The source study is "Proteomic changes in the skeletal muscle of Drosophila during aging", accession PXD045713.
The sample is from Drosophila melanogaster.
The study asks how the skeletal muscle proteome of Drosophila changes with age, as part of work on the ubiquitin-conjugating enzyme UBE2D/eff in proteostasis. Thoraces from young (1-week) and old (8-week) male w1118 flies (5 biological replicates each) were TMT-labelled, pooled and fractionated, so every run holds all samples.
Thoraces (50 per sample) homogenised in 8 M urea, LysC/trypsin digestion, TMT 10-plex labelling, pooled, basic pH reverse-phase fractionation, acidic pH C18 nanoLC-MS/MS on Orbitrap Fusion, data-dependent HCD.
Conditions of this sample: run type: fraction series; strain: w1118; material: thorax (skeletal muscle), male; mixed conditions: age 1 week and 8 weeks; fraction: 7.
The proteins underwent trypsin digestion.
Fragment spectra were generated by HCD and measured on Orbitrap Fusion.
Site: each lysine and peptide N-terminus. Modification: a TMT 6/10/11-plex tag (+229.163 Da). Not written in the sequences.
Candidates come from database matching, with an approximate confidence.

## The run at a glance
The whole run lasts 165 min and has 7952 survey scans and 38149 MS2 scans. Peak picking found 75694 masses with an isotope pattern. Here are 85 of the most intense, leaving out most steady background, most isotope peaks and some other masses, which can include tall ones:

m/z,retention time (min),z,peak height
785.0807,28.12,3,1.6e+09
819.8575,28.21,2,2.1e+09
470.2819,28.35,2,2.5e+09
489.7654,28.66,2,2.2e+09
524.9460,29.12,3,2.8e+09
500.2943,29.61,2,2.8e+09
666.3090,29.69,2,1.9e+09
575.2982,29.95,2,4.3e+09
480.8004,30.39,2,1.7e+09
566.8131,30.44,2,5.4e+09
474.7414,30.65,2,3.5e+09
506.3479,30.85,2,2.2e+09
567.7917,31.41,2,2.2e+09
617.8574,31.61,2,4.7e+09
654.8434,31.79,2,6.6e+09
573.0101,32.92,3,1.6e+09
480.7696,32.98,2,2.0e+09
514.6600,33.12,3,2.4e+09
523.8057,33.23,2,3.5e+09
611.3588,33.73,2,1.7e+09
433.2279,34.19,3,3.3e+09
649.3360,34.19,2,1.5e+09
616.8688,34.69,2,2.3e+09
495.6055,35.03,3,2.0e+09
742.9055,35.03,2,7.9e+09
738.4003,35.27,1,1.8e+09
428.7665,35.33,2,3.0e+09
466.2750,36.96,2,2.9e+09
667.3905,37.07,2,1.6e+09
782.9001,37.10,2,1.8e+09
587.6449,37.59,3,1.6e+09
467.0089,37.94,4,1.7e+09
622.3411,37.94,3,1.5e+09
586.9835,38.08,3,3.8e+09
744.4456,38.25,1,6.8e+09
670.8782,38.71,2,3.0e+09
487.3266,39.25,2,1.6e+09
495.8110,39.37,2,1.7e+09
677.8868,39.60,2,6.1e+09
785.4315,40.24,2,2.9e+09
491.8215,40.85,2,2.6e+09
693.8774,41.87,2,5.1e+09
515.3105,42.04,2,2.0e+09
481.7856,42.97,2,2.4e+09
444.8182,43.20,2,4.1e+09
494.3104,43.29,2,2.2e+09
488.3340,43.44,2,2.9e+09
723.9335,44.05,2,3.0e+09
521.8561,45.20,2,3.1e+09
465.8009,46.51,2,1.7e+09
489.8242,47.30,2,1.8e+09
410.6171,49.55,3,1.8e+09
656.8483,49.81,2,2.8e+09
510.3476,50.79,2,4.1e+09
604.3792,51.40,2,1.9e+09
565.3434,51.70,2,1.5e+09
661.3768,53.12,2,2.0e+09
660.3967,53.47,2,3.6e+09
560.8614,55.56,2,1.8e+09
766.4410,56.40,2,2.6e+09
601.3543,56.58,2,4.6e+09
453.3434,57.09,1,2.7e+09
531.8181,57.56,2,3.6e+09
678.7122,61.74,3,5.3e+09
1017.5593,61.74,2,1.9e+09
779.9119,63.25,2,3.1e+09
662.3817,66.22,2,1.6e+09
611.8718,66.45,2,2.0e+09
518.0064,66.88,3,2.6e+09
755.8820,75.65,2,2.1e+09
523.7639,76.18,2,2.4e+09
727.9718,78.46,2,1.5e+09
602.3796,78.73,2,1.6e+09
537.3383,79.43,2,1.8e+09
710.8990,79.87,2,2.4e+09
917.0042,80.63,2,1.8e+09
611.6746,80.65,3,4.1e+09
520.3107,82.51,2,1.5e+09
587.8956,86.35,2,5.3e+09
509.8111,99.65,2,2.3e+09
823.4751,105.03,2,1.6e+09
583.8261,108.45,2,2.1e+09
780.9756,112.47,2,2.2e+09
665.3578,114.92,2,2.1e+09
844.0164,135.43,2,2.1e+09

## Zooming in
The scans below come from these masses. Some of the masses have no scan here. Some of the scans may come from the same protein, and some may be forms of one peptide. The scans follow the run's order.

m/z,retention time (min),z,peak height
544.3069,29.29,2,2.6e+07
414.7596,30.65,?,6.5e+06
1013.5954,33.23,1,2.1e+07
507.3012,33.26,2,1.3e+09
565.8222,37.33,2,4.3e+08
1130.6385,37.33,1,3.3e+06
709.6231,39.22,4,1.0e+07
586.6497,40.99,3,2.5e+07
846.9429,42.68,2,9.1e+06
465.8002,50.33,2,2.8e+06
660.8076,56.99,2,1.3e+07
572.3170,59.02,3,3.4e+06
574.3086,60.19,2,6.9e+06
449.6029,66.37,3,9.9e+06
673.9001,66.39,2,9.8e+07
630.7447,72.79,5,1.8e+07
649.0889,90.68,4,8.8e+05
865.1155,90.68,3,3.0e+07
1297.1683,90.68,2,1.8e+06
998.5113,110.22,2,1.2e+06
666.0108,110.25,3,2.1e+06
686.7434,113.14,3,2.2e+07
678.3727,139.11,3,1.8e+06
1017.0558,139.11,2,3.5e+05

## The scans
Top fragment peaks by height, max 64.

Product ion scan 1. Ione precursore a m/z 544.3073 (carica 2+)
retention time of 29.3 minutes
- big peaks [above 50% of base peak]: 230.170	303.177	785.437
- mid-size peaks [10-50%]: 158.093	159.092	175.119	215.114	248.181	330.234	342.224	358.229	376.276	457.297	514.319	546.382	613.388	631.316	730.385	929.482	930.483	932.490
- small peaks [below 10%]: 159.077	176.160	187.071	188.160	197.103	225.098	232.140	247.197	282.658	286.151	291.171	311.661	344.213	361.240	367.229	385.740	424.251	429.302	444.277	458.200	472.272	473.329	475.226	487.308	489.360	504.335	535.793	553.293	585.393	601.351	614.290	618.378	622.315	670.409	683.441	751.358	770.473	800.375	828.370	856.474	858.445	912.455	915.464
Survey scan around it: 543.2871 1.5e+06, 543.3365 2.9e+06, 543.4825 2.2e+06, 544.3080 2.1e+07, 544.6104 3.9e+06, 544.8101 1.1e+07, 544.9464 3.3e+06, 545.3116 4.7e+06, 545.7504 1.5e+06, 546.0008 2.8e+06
Peptide matches:
- QVGVGDAGR | 99%
Protein: Isoform B of Titin (sls, Q9I7U4-3) (or a close relative)
Fragment matches:
| m/z | ion |
|---|---|
| 175.119 | y1 |
| 232.140 | y2 |
| 303.177 | y3 |
| 475.226 | y5 |
| 631.316 | y7 |
| 730.385 | y8 |
| 358.229 | b1 |
| 457.297 | b2 |
| 514.319 | b3 |
| 613.388 | b4 |
| 670.409 | b5 |
| 785.437 | b6 |
| 856.474 | b7 |
| 158.093 | y1-17 |
| 215.114 | y2-17 |
| 286.151 | y3-17 |
| 458.200 | y5-17 |
| 614.290 | y7-17 |
| 330.234 | a1 |
| 429.302 | a2 |
| 585.393 | a4 |
| 535.793 | prec-17^2 |
| 159.077 | internal DA-28 |
| 187.071 | internal DA |
| 230.170 | tag ion |

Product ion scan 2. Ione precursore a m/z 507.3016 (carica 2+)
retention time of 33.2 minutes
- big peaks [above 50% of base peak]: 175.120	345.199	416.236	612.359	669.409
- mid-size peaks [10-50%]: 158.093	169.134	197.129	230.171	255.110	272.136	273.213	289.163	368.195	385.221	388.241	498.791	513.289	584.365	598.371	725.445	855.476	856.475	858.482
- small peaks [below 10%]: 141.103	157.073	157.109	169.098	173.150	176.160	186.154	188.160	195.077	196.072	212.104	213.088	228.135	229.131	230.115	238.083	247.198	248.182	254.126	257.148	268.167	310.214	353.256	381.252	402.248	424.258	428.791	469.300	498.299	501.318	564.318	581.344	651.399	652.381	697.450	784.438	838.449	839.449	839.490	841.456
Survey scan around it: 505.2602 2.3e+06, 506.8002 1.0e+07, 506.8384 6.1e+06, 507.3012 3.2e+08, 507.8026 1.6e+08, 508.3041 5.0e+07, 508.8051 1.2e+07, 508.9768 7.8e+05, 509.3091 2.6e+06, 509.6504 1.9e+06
Peptide matches:
- DAPVLNR | 99%
Protein: GH07049p (Dmel\CG6409, Q9VTC3)
Fragment matches:
| m/z | ion |
|---|---|
| 175.120 | y1 |
| 289.163 | y2 |
| 402.248 | y3 |
| 501.318 | y4 |
| 598.371 | y5 |
| 669.409 | y6 |
| 345.199 | b1 |
| 416.236 | b2 |
| 513.289 | b3 |
| 612.359 | b4 |
| 725.445 | b5 |
| 839.490 | b6 |
| 157.109 | y1-18 |
| 158.093 | y1-17 |
| 272.136 | y2-17 |
| 385.221 | y3-17 |
| 581.344 | y5-17 |
| 652.381 | y6-17 |
| 388.241 | a2 |
| 584.365 | a4 |
| 697.450 | a5 |
| 498.299 | prec-18^2 |
| 498.791 | prec-17^2 |
| 141.103 | internal AP-28 |
| 169.098 | internal AP |
| 169.134 | internal PV-28 |
| 197.129 | internal PV |
| 228.135 | internal LN |
| 268.167 | internal APV |
| 310.214 | internal PVL |
| 381.252 | internal APVL |
| 424.258 | internal PVLN |
| 230.171 | tag ion |

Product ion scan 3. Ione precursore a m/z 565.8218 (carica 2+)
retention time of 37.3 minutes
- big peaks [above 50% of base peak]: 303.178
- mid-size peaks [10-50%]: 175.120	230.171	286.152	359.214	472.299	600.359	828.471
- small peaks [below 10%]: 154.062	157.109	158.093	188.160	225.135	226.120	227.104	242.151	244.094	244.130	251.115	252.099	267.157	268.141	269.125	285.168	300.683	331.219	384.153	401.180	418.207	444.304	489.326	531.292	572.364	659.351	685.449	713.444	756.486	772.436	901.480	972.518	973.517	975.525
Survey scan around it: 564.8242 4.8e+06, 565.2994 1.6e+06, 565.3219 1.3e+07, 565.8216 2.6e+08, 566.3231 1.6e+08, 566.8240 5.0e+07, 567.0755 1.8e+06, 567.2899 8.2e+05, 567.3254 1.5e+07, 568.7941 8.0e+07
Peptide matches:
- ELQLDQR | 99%
Protein: Isoform B of Titin (sls, Q9I7U4-3) (or a close relative)
Fragment matches:
| m/z | ion |
|---|---|
| 175.120 | y1 |
| 303.178 | y2 |
| 418.207 | y3 |
| 531.292 | y4 |
| 659.351 | y5 |
| 772.436 | y6 |
| 359.214 | b1 |
| 472.299 | b2 |
| 600.359 | b3 |
| 713.444 | b4 |
| 828.471 | b5 |
| 157.109 | y1-18 |
| 158.093 | y1-17 |
| 285.168 | y2-18 |
| 286.152 | y2-17 |
| 401.180 | y3-17 |
| 331.219 | a1 |
| 444.304 | a2 |
| 572.364 | a3 |
| 685.449 | a4 |
| 242.151 | internal LQ |
| 244.094 | internal DQ |
| 230.171 | tag ion |

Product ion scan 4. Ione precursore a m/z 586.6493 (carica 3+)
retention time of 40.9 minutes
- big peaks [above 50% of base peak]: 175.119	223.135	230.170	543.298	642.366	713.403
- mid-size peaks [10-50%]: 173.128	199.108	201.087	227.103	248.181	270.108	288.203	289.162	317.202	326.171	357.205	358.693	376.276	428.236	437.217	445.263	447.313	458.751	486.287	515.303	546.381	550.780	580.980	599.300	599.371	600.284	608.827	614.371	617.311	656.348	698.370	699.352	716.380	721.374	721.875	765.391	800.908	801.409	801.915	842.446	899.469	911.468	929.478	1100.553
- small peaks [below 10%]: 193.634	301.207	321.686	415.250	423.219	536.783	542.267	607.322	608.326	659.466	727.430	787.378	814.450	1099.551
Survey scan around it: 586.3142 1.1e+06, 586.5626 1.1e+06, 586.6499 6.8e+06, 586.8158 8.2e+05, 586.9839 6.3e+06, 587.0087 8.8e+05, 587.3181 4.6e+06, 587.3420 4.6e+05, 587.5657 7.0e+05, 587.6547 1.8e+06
Peptide matches:
- SPEVAESIVGDNRR | 99%
Protein: Alpha-tubulin N-acetyltransferase 1 (Atat, Q9VSY4)
Fragment matches:
| m/z | ion |
|---|---|
| 175.119 | y1 |
| 445.263 | y3 |
| 223.135 | y3^2 |
| 617.311 | y5 |
| 716.380 | y6 |
| 358.693 | y6^2 |
| 458.751 | y8^2 |
| 608.326 | y11^2 |
| 721.374 | y13^2 |
| 317.202 | b1 |
| 543.298 | b3 |
| 642.366 | b4 |
| 713.403 | b5 |
| 842.446 | b6 |
| 929.478 | b7 |
| 428.236 | y3-17 |
| 599.300 | y5-18 |
| 600.284 | y5-17 |
| 698.370 | y6-18 |
| 699.352 | y6-17 |
| 899.469 | y8-17 |
| 1099.551 | y10-17 |
| 911.468 | b7-18 |
| 515.303 | a3 |
| 614.371 | a4 |
| 814.450 | a6 |
| 580.980 | prec-17^3 |
| 199.108 | internal PE-28 |
| 201.087 | internal AE |
| 227.103 | internal PE |
| 326.171 | internal PEV |
| 230.170 | tag ion |
| 608.827 | y11^2 isotope |

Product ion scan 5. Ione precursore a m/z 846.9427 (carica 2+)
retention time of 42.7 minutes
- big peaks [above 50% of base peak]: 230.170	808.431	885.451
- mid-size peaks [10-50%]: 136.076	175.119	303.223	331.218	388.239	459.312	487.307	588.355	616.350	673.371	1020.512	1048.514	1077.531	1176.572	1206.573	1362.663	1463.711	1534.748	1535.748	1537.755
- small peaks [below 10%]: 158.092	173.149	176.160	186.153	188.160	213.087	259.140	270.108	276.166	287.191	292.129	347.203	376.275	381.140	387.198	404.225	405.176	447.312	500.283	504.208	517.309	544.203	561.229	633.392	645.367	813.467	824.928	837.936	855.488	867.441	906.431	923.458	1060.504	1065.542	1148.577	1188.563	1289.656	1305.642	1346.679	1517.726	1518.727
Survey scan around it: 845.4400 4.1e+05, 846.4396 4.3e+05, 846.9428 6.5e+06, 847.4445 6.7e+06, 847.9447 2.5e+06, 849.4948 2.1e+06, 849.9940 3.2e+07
Peptide matches:
- TGVEGPDYQLGATR | 99%
Protein: Myosin 10A, isoform D (Myo10A, Q0KHU0)
Fragment matches:
| m/z | ion |
|---|---|
| 175.119 | y1 |
| 276.166 | y2 |
| 347.203 | y3 |
| 404.225 | y4 |
| 517.309 | y5 |
| 645.367 | y6 |
| 808.431 | y7 |
| 923.458 | y8 |
| 1020.512 | y9 |
| 1077.531 | y10 |
| 1206.573 | y11 |
| 1305.642 | y12 |
| 1362.663 | y13 |
| 331.218 | b1 |
| 388.239 | b2 |
| 487.307 | b3 |
| 616.350 | b4 |
| 673.371 | b5 |
| 885.451 | b7 |
| 1048.514 | b8 |
| 1176.572 | b9 |
| 1289.656 | b10 |
| 1346.679 | b11 |
| 158.092 | y1-17 |
| 259.140 | y2-17 |
| 387.198 | y4-17 |
| 500.283 | y5-17 |
| 906.431 | y8-17 |
| 1060.504 | y10-17 |
| 1188.563 | y11-18 |
| 867.441 | b7-18 |
| 303.223 | a1 |
| 459.312 | a3 |
| 588.355 | a4 |
| 1148.577 | a9 |
| 837.936 | prec-18^2 |
| 213.087 | internal PD |
| 270.108 | internal GPD |
| 292.129 | internal YQ |
| 504.208 | internal PDYQ |
| 136.076 | imm. Y |
| 230.170 | tag ion |

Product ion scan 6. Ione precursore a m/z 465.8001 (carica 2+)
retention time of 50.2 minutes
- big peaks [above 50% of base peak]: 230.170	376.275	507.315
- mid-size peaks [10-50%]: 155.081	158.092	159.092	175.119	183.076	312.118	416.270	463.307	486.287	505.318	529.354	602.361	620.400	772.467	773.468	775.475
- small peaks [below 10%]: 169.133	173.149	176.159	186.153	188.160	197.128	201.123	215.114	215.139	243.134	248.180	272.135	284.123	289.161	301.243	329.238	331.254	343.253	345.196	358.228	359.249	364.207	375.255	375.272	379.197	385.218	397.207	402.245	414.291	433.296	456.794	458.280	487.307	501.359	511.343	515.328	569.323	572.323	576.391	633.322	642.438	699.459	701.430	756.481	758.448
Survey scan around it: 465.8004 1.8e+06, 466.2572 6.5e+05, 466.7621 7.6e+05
Peptide matches:
- VSILGGR | 99%
Protein: Fatty acyl-CoA reductase (CG30427-RC, D9PTW2)
Fragment matches:
| m/z | ion |
|---|---|
| 175.119 | y1 |
| 289.161 | y3 |
| 402.245 | y4 |
| 515.328 | y5 |
| 602.361 | y6 |
| 329.238 | b1 |
| 416.270 | b2 |
| 529.354 | b3 |
| 642.438 | b4 |
| 699.459 | b5 |
| 756.481 | b6 |
| 158.092 | y1-17 |
| 215.114 | y2-17 |
| 272.135 | y3-17 |
| 385.218 | y4-17 |
| 511.343 | b3-18 |
| 301.243 | a1 |
| 501.359 | a3 |
| 456.794 | prec-18^2 |
| 230.170 | tag ion |

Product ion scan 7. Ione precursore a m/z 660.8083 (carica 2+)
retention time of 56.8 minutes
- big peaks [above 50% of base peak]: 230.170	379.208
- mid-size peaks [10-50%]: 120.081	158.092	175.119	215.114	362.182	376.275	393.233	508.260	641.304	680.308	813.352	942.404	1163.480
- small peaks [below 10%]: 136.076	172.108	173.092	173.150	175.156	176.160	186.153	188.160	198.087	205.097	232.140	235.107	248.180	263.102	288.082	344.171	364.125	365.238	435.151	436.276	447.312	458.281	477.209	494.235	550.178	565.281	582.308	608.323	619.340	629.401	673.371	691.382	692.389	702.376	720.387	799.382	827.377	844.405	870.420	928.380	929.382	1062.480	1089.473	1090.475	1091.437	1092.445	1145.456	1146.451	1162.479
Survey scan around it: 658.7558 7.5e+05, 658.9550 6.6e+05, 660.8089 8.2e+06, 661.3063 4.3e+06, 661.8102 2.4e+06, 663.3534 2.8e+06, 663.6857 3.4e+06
Peptide matches:
- YDGDFDFGR | 99%
Protein: Coenzyme Q8 (Coq8, Q9VYI6)
Fragment matches:
| m/z | ion |
|---|---|
| 175.119 | y1 |
| 232.140 | y2 |
| 379.208 | y3 |
| 494.235 | y4 |
| 641.304 | y5 |
| 813.352 | y7 |
| 928.380 | y8 |
| 393.233 | b1 |
| 508.260 | b2 |
| 565.281 | b3 |
| 680.308 | b4 |
| 827.377 | b5 |
| 942.404 | b6 |
| 1089.473 | b7 |
| 158.092 | y1-17 |
| 215.114 | y2-17 |
| 362.182 | y3-17 |
| 477.209 | y4-17 |
| 365.238 | a1 |
| 799.382 | a5 |
| 205.097 | internal FG |
| 235.107 | internal DF-28 |
| 263.102 | internal DF |
| 288.082 | internal DGD |
| 435.151 | internal DGDF |
| 120.081 | imm. F |
| 136.076 | imm. Y |
| 230.170 | tag ion |
| 929.382 | y8 isotope |
| 1090.475 | b7 isotope |

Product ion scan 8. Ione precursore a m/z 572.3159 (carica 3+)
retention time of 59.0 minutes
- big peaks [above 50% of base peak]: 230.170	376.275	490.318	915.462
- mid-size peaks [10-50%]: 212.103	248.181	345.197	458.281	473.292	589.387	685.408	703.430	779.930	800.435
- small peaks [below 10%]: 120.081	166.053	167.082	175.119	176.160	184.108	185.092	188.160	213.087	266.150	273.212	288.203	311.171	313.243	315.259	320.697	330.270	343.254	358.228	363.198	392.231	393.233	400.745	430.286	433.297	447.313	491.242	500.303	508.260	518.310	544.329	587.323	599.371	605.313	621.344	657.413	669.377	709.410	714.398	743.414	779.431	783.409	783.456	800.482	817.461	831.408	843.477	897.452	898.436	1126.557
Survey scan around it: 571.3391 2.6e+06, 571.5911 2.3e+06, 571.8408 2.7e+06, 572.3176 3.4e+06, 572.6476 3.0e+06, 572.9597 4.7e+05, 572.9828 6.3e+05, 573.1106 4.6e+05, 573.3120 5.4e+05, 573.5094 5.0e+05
Peptide matches:
- DLNLDDPNVNK | 98%
Protein: FI16627p1 (CG30395-RB, H0RNM6)
Fragment matches:
| m/z | ion |
|---|---|
| 376.275 | y1 |
| 490.318 | y2 |
| 589.387 | y3 |
| 703.430 | y4 |
| 800.482 | y5 |
| 400.745 | y5^2 |
| 345.197 | b1 |
| 458.281 | b2 |
| 685.408 | b4 |
| 800.435 | b5 |
| 915.462 | b6 |
| 1126.557 | b8 |
| 473.292 | y2-17 |
| 783.456 | y5-17 |
| 392.231 | y5-17^2 |
| 783.409 | b5-17 |
| 897.452 | b6-18 |
| 898.436 | b6-17 |
| 430.286 | a2 |
| 544.329 | a3 |
| 657.413 | a4 |
| 184.108 | internal PN-28 |
| 185.092 | internal DP-28 |
| 212.103 | internal PN |
| 213.087 | internal DP |
| 311.171 | internal PNV |
| 230.170 | tag ion |

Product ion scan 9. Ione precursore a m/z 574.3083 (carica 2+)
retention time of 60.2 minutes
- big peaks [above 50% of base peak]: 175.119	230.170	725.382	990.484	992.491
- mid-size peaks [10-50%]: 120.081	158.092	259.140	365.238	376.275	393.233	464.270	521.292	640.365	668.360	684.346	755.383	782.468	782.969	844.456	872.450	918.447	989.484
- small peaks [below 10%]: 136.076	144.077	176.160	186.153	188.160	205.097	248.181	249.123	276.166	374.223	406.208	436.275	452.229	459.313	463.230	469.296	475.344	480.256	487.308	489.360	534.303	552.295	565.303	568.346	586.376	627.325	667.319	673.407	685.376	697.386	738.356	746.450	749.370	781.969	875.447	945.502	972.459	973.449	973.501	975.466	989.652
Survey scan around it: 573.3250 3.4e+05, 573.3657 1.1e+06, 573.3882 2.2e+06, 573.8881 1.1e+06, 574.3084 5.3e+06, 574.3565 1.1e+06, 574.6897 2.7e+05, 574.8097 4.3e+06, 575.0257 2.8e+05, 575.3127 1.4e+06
Peptide matches:
- YAGFGFTR | 99%
Protein: ADP-ribosylation factor GTPase-activating protein 1 (ArfGAP1, O18358)
Fragment matches:
| m/z | ion |
|---|---|
| 175.119 | y1 |
| 276.166 | y2 |
| 480.256 | y4 |
| 627.325 | y5 |
| 684.346 | y6 |
| 755.383 | y7 |
| 393.233 | b1 |
| 464.270 | b2 |
| 521.292 | b3 |
| 668.360 | b4 |
| 725.382 | b5 |
| 872.450 | b6 |
| 973.501 | b7 |
| 158.092 | y1-17 |
| 259.140 | y2-17 |
| 406.208 | y3-17 |
| 463.230 | y4-17 |
| 667.319 | y6-17 |
| 738.356 | y7-17 |
| 365.238 | a1 |
| 436.275 | a2 |
| 640.365 | a4 |
| 697.386 | a5 |
| 844.456 | a6 |
| 945.502 | a7 |
| 565.303 | prec-18^2 |
| 205.097 | internal GF |
| 249.123 | internal FT |
| 120.081 | imm. F |
| 136.076 | imm. Y |
| 230.170 | tag ion |

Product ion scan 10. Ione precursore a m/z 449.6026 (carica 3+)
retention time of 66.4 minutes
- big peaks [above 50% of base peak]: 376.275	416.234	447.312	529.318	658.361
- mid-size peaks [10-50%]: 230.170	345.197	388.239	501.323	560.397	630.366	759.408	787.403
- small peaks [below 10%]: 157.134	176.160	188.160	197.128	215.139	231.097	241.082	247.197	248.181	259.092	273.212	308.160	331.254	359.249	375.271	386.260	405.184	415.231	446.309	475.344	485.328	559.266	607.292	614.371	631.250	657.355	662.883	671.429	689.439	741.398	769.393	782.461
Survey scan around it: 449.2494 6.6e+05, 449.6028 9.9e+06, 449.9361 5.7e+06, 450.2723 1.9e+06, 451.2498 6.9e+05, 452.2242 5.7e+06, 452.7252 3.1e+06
Peptide matches:
- DALEELAK | 99%
Protein: LD40224p (Grx3, Q9VJZ6)
Fragment matches:
| m/z | ion |
|---|---|
| 376.275 | y1 |
| 447.312 | y2 |
| 560.397 | y3 |
| 689.439 | y4 |
| 345.197 | b1 |
| 416.234 | b2 |
| 529.318 | b3 |
| 658.361 | b4 |
| 787.403 | b5 |
| 359.249 | y1-17 |
| 671.429 | y4-18 |
| 769.393 | b5-18 |
| 388.239 | a2 |
| 501.323 | a3 |
| 630.366 | a4 |
| 759.408 | a5 |
| 231.097 | internal EE-28 |
| 241.082 | internal EE-18 |
| 259.092 | internal EE |
| 230.170 | tag ion |

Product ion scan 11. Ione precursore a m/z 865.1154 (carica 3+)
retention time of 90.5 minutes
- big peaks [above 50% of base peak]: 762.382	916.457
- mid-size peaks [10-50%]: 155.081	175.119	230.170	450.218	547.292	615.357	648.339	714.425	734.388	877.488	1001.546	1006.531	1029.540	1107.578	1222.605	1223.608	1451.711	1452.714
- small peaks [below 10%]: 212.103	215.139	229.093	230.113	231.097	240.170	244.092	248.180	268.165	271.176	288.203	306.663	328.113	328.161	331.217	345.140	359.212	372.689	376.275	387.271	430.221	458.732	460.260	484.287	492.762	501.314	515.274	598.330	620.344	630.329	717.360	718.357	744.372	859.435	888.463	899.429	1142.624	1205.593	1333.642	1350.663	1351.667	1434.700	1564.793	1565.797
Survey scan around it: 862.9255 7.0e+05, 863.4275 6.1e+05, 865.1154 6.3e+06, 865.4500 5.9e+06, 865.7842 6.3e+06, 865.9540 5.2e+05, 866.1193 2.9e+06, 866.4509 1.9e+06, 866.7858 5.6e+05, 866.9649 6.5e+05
Peptide matches:
- ETSTNPGIITQDTEYVNNVLR | 99%
Protein: Coenzyme Q8 (Coq8, Q9VYI6)
Fragment matches:
| m/z | ion |
|---|---|
| 175.119 | y1 |
| 288.203 | y2 |
| 387.271 | y3 |
| 501.314 | y4 |
| 615.357 | y5 |
| 714.425 | y6 |
| 877.488 | y7 |
| 1006.531 | y8 |
| 1107.578 | y9 |
| 1222.605 | y10 |
| 1350.663 | y11 |
| 1451.711 | y12 |
| 1564.793 | y13 |
| 359.212 | b1 |
| 460.260 | b2 |
| 547.292 | b3 |
| 648.339 | b4 |
| 762.382 | b5 |
| 859.435 | b6 |
| 916.457 | b7 |
| 1029.540 | b8 |
| 1142.624 | b9 |
| 271.176 | y2-17 |
| 484.287 | y4-17 |
| 598.330 | y5-17 |
| 1333.642 | y11-17 |
| 717.360 | y12-18^2 |
| 630.329 | b4-18 |
| 744.372 | b5-18 |
| 899.429 | b7-17 |
| 331.217 | a1 |
| 620.344 | a4 |
| 734.388 | a5 |
| 888.463 | a7 |
| 1001.546 | a8 |
| 155.081 | internal PG |
| 212.103 | internal NP |
| 215.139 | internal IT |
| 229.093 | internal NN |
| 230.113 | internal TQ |
| 231.097 | internal TE |
| 244.092 | internal QD |
| 268.165 | internal PGI |
| 328.161 | internal VNN |
| 345.140 | internal TQD |
| 230.170 | tag ion |
| 1223.608 | y10 isotope |
| 1351.667 | y11 isotope |
| 1452.714 | y12 isotope |
| 1565.797 | y13 isotope |

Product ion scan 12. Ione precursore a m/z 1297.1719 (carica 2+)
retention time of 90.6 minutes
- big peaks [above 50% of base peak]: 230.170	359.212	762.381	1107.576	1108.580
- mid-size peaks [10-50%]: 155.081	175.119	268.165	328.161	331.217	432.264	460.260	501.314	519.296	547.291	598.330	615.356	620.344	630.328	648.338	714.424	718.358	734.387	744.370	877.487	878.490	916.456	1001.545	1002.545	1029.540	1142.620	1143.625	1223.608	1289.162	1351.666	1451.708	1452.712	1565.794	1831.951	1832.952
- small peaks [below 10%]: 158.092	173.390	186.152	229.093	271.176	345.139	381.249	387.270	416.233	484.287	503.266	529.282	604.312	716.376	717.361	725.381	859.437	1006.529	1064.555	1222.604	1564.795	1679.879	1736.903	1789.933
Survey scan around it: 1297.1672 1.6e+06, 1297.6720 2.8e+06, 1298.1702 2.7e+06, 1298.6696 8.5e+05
Same neutral mass as scan 11, at another charge and at about the same time. Shared peaks include that scan's y5, y6, y7, y8, y9, y10, y12 and y13.
Peptide matches:
- ETSTNPGIITQDTEYVNNVLR | 99%
Protein: Coenzyme Q8 (Coq8, Q9VYI6)
Fragment matches:
| m/z | ion |
|---|---|
| 175.119 | y1 |
| 387.270 | y3 |
| 501.314 | y4 |
| 615.356 | y5 |
| 714.424 | y6 |
| 877.487 | y7 |
| 1006.529 | y8 |
| 1107.576 | y9 |
| 1222.604 | y10 |
| 1451.708 | y12 |
| 1564.795 | y13 |
| 1831.951 | y16 |
| 359.212 | b1 |
| 460.260 | b2 |
| 547.291 | b3 |
| 648.338 | b4 |
| 762.381 | b5 |
| 859.437 | b6 |
| 916.456 | b7 |
| 1029.540 | b8 |
| 1142.620 | b9 |
| 158.092 | y1-17 |
| 271.176 | y2-17 |
| 484.287 | y4-17 |
| 598.330 | y5-17 |
| 529.282 | b3-18 |
| 630.328 | b4-18 |
| 744.370 | b5-18 |
| 331.217 | a1 |
| 432.264 | a2 |
| 519.296 | a3 |
| 620.344 | a4 |
| 734.387 | a5 |
| 1001.545 | a8 |
| 155.081 | internal PG |
| 229.093 | internal NN |
| 268.165 | internal PGI |
| 328.161 | internal VNN |
| 345.139 | internal TQD |
| 381.249 | internal PGII |
| 230.170 | tag ion |
| 878.490 | y7 isotope |
| 1108.580 | y9 isotope |
| 1143.625 | b9 isotope |

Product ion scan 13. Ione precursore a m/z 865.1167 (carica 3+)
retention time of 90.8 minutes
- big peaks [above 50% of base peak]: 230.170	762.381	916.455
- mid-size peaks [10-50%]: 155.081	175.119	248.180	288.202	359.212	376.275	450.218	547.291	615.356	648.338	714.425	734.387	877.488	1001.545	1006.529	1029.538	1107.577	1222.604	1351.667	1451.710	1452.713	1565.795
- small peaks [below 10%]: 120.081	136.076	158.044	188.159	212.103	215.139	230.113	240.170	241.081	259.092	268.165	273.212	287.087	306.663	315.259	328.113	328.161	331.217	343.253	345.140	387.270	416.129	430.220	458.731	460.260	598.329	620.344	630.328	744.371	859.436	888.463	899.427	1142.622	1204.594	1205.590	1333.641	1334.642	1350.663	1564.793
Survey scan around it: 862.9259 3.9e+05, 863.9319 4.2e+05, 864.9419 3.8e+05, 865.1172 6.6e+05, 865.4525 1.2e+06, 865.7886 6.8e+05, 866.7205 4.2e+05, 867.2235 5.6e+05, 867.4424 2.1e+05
The same neutral mass as scan 12, at another charge and at about the same time. The peaks in common include scan 12's y5, y6, y7, y8, y9, y10, y12 and y13.
Peptide matches:
- ETSTNPGIITQDTEYVNNVLR | 99%
Protein: Coenzyme Q8 (Coq8, Q9VYI6)
Fragment matches:
| m/z | ion |
|---|---|
| 175.119 | y1 |
| 288.202 | y2 |
| 387.270 | y3 |
| 615.356 | y5 |
| 714.425 | y6 |
| 877.488 | y7 |
| 1006.529 | y8 |
| 1107.577 | y9 |
| 1222.604 | y10 |
| 1350.663 | y11 |
| 1451.710 | y12 |
| 1564.793 | y13 |
| 359.212 | b1 |
| 460.260 | b2 |
| 547.291 | b3 |
| 648.338 | b4 |
| 762.381 | b5 |
| 859.436 | b6 |
| 916.455 | b7 |
| 1029.538 | b8 |
| 1142.622 | b9 |
| 598.329 | y5-17 |
| 1204.594 | y10-18 |
| 1333.641 | y11-17 |
| 630.328 | b4-18 |
| 744.371 | b5-18 |
| 899.427 | b7-17 |
| 331.217 | a1 |
| 620.344 | a4 |
| 734.387 | a5 |
| 888.463 | a7 |
| 1001.545 | a8 |
| 155.081 | internal PG |
| 212.103 | internal NP |
| 215.139 | internal IT |
| 230.113 | internal TQ |
| 268.165 | internal PGI |
| 328.161 | internal VNN |
| 345.140 | internal TQD |
| 136.076 | imm. Y |
| 230.170 | tag ion |
| 1205.590 | y10-18 isotope |
| 1334.642 | y11-17 isotope |
| 1351.667 | y11 isotope |
| 1452.713 | y12 isotope |
| 1565.795 | y13 isotope |

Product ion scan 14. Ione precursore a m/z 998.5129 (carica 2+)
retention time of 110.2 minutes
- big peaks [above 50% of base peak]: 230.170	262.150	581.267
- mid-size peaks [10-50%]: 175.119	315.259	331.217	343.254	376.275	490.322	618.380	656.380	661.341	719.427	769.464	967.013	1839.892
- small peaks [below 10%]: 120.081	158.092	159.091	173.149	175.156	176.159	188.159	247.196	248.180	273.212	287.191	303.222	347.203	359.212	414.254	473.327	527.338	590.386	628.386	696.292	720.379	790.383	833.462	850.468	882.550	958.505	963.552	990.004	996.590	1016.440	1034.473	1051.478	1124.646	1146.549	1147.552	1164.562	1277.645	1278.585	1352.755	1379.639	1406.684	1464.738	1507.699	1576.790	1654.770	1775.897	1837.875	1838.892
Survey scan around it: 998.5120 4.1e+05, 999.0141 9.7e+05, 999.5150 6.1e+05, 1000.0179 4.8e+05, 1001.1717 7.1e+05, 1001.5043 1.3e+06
Peptide matches:
- LFQTMLNEEQWTAR | 99%
Protein: Alpha-tubulin N-acetyltransferase 1 (Atat, Q9VSY4)
Fragment matches:
| m/z | ion |
|---|---|
| 175.119 | y1 |
| 347.203 | y3 |
| 661.341 | y5 |
| 790.383 | y6 |
| 1146.549 | y9 |
| 343.254 | b1 |
| 490.322 | b2 |
| 618.380 | b3 |
| 719.427 | b4 |
| 850.468 | b5 |
| 963.552 | b6 |
| 158.092 | y1-17 |
| 1016.440 | y8-17 |
| 315.259 | a1 |
| 590.386 | a3 |
| 990.004 | prec-17^2 |
| 120.081 | imm. F |
| 159.091 | imm. W |
| 230.170 | tag ion |
| 1147.552 | y9 isotope |

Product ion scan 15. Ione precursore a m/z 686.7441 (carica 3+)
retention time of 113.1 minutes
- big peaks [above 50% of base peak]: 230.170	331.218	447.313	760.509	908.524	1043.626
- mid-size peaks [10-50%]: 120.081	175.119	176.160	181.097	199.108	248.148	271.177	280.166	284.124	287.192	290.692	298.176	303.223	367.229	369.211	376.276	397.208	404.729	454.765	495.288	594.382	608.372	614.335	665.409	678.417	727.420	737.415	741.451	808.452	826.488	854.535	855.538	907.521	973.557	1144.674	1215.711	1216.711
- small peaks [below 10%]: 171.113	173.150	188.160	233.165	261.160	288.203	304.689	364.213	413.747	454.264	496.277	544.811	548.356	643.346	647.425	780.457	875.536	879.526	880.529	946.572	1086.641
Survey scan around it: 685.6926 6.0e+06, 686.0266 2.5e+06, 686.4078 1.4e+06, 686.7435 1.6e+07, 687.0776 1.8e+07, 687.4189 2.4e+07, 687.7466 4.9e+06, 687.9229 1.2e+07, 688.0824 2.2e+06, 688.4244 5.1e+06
Peptide matches:
- HQIEAVPTVIFFAK | 99%
Protein: LD40224p (Grx3, Q9VJZ6)
Fragment matches:
| m/z | ion |
|---|---|
| 376.276 | y1 |
| 447.313 | y2 |
| 594.382 | y3 |
| 741.451 | y4 |
| 854.535 | y5 |
| 367.229 | b1 |
| 495.288 | b2 |
| 248.148 | b2^2 |
| 608.372 | b3 |
| 304.689 | b3^2 |
| 737.415 | b4 |
| 369.211 | b4^2 |
| 808.452 | b5 |
| 404.729 | b5^2 |
| 907.521 | b6 |
| 454.264 | b6^2 |
| 780.457 | a5 |
| 879.526 | a6 |
| 280.166 | internal VPT-18 |
| 298.176 | internal VPT |
| 397.208 | internal EAVP |
| 120.081 | imm. F |
| 230.170 | tag ion |
| 880.529 | a6 isotope |
| 908.524 | b6 isotope |
Probable co-eluting peptide: TPADIVFIIR (2+, m/z 687.42): y1 175.119, y2 288.203, y4 548.356, b4 614.335, y5 647.425, b5 727.420, y6 760.509, b6 826.488, y7 875.536, y8 946.572, b7 973.557, y9 1043.626, b8 1086.641

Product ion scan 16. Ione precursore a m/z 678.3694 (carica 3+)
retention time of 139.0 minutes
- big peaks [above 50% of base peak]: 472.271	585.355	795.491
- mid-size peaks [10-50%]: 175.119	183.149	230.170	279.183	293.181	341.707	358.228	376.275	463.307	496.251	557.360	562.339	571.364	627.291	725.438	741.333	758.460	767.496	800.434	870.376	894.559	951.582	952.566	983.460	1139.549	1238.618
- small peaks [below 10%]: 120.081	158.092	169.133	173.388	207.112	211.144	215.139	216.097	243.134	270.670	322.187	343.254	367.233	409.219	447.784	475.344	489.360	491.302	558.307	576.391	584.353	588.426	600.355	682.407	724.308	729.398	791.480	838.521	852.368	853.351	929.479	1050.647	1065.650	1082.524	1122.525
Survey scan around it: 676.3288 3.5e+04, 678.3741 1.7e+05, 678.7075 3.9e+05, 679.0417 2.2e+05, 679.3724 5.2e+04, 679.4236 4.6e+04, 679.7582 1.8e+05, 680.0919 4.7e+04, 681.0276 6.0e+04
Peptide matches:
- QNIPIVGVIENMSSFR | 90%
Protein: Cytosolic Fe-S cluster assembly factor Nubp1 homolog (Nubp1, Q9VJI9)
Fragment matches:
| m/z | ion |
|---|---|
| 175.119 | y1 |
| 322.187 | y2 |
| 409.219 | y3 |
| 496.251 | y4 |
| 627.291 | y5 |
| 741.333 | y6 |
| 870.376 | y7 |
| 983.460 | y8 |
| 1082.524 | y9 |
| 1139.549 | y10 |
| 1238.618 | y11 |
| 358.228 | b1 |
| 472.271 | b2 |
| 585.355 | b3 |
| 682.407 | b4 |
| 795.491 | b5 |
| 894.559 | b6 |
| 951.582 | b7 |
| 1050.647 | b8 |
| 158.092 | y1-17 |
| 724.308 | y6-17 |
| 852.368 | y7-18 |
| 853.351 | y7-17 |
| 1122.525 | y10-17 |
| 557.360 | a3 |
| 767.496 | a5 |
| 183.149 | internal IP-28 |
| 211.144 | internal IP |
| 215.139 | internal IE-28 |
| 243.134 | internal IE |
| 367.233 | internal PIVG |
| 120.081 | imm. F |
| 230.170 | tag ion |

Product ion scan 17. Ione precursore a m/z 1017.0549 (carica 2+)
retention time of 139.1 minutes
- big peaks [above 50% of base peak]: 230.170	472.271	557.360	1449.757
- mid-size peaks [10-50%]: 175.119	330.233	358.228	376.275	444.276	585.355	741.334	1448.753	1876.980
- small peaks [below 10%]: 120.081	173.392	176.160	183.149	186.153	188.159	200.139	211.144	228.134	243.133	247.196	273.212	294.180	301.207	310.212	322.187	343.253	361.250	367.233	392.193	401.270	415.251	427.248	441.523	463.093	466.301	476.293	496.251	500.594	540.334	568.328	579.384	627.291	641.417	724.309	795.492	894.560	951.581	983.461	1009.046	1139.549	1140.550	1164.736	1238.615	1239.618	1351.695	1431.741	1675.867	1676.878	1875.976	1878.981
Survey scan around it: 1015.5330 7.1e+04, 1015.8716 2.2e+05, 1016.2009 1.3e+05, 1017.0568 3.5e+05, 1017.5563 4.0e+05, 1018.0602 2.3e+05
The same neutral mass as scan 16, at another charge and at about the same time. Recurring here: scan 16's y1, y2, y4, y5, y6, y8, y10 and y11.
Peptide matches:
- QNIPIVGVIENMSSFR | 99%
Protein: Cytosolic Fe-S cluster assembly factor Nubp1 homolog (Nubp1, Q9VJI9)
Fragment matches:
| m/z | ion |
|---|---|
| 175.119 | y1 |
| 322.187 | y2 |
| 496.251 | y4 |
| 627.291 | y5 |
| 741.334 | y6 |
| 983.461 | y8 |
| 1139.549 | y10 |
| 1238.615 | y11 |
| 1351.695 | y12 |
| 1448.753 | y13 |
| 1675.867 | y15 |
| 358.228 | b1 |
| 472.271 | b2 |
| 585.355 | b3 |
| 795.492 | b5 |
| 894.560 | b6 |
| 951.581 | b7 |
| 392.193 | y3-17 |
| 724.309 | y6-17 |
| 568.328 | b3-17 |
| 330.233 | a1 |
| 444.276 | a2 |
| 557.360 | a3 |
| 183.149 | internal IP-28 |
| 200.139 | internal NI-28 |
| 211.144 | internal IP |
| 228.134 | internal NI |
| 243.133 | internal IE |
| 310.212 | internal PIV |
| 367.233 | internal PIVG |
| 466.301 | internal PIVGV |
| 579.384 | internal PIVGVI |
| 120.081 | imm. F |
| 230.170 | tag ion |
| 1140.550 | y10 isotope |

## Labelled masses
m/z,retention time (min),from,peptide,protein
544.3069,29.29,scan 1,QVGVGDAGR,sls (or a close relative)
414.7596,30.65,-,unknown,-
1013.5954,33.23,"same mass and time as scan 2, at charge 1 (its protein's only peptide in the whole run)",DAPVLNR,GH07049p (Q9VTC3) (rests on one peptide)
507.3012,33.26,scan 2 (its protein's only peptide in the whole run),DAPVLNR,GH07049p (Q9VTC3) (rests on one peptide)
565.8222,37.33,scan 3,ELQLDQR,sls (or a close relative)
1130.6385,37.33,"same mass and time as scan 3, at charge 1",ELQLDQR,sls (or a close relative)
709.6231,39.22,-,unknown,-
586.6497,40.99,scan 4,SPEVAESIVGDNRR,Atat
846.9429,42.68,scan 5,TGVEGPDYQLGATR,Myo10A
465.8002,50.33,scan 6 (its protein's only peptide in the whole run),VSILGGR,Fatty acyl-CoA reductase (D9PTW2) (rests on one peptide)
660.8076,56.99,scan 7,YDGDFDFGR,Coq8
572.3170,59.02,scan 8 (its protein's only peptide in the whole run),DLNLDDPNVNK,FI16627p1 (H0RNM6) (rests on one peptide)
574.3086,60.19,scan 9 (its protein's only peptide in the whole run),YAGFGFTR,ArfGAP1 (rests on one peptide)
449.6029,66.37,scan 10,DALEELAK,Grx3
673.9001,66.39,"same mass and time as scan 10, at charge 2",DALEELAK,Grx3
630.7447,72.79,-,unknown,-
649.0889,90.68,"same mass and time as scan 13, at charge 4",ETSTNPGIITQDTEYVNNVLR,Coq8
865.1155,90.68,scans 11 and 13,ETSTNPGIITQDTEYVNNVLR,Coq8
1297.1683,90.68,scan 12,ETSTNPGIITQDTEYVNNVLR,Coq8
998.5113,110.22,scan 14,LFQTMLNEEQWTAR,Atat
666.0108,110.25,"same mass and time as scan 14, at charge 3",LFQTMLNEEQWTAR,Atat
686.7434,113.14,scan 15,HQIEAVPTVIFFAK,Grx3
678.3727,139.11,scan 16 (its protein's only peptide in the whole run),QNIPIVGVIENMSSFR,Nubp1 (rests on one peptide)
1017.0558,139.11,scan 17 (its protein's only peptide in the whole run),QNIPIVGVIENMSSFR,Nubp1 (rests on one peptide)

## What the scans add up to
- Scans 1 and 3: 2 peptides of Isoform B of Titin (sls, Q9I7U4-3). These scans cover residues 685-691 and 1038-1046 of its 17970 residues. Each could also come from a close relative.
- Scans 4 and 14: 2 peptides of Alpha-tubulin N-acetyltransferase 1 (Atat, Q9VSY4). These scans cover residues 138-151 and 358-371 of its 461 residues.
- Scans 7, 11, 12 and 13: 2 peptides of Coenzyme Q8 (Coq8, Q9VYI6). These scans cover residues 170-190 and 590-598 of its 661 residues.
- Scans 10 and 15: 2 peptides of LD40224p (Grx3, Q9VJZ6). These scans cover residues 39-46 and 69-82 of its 216 residues.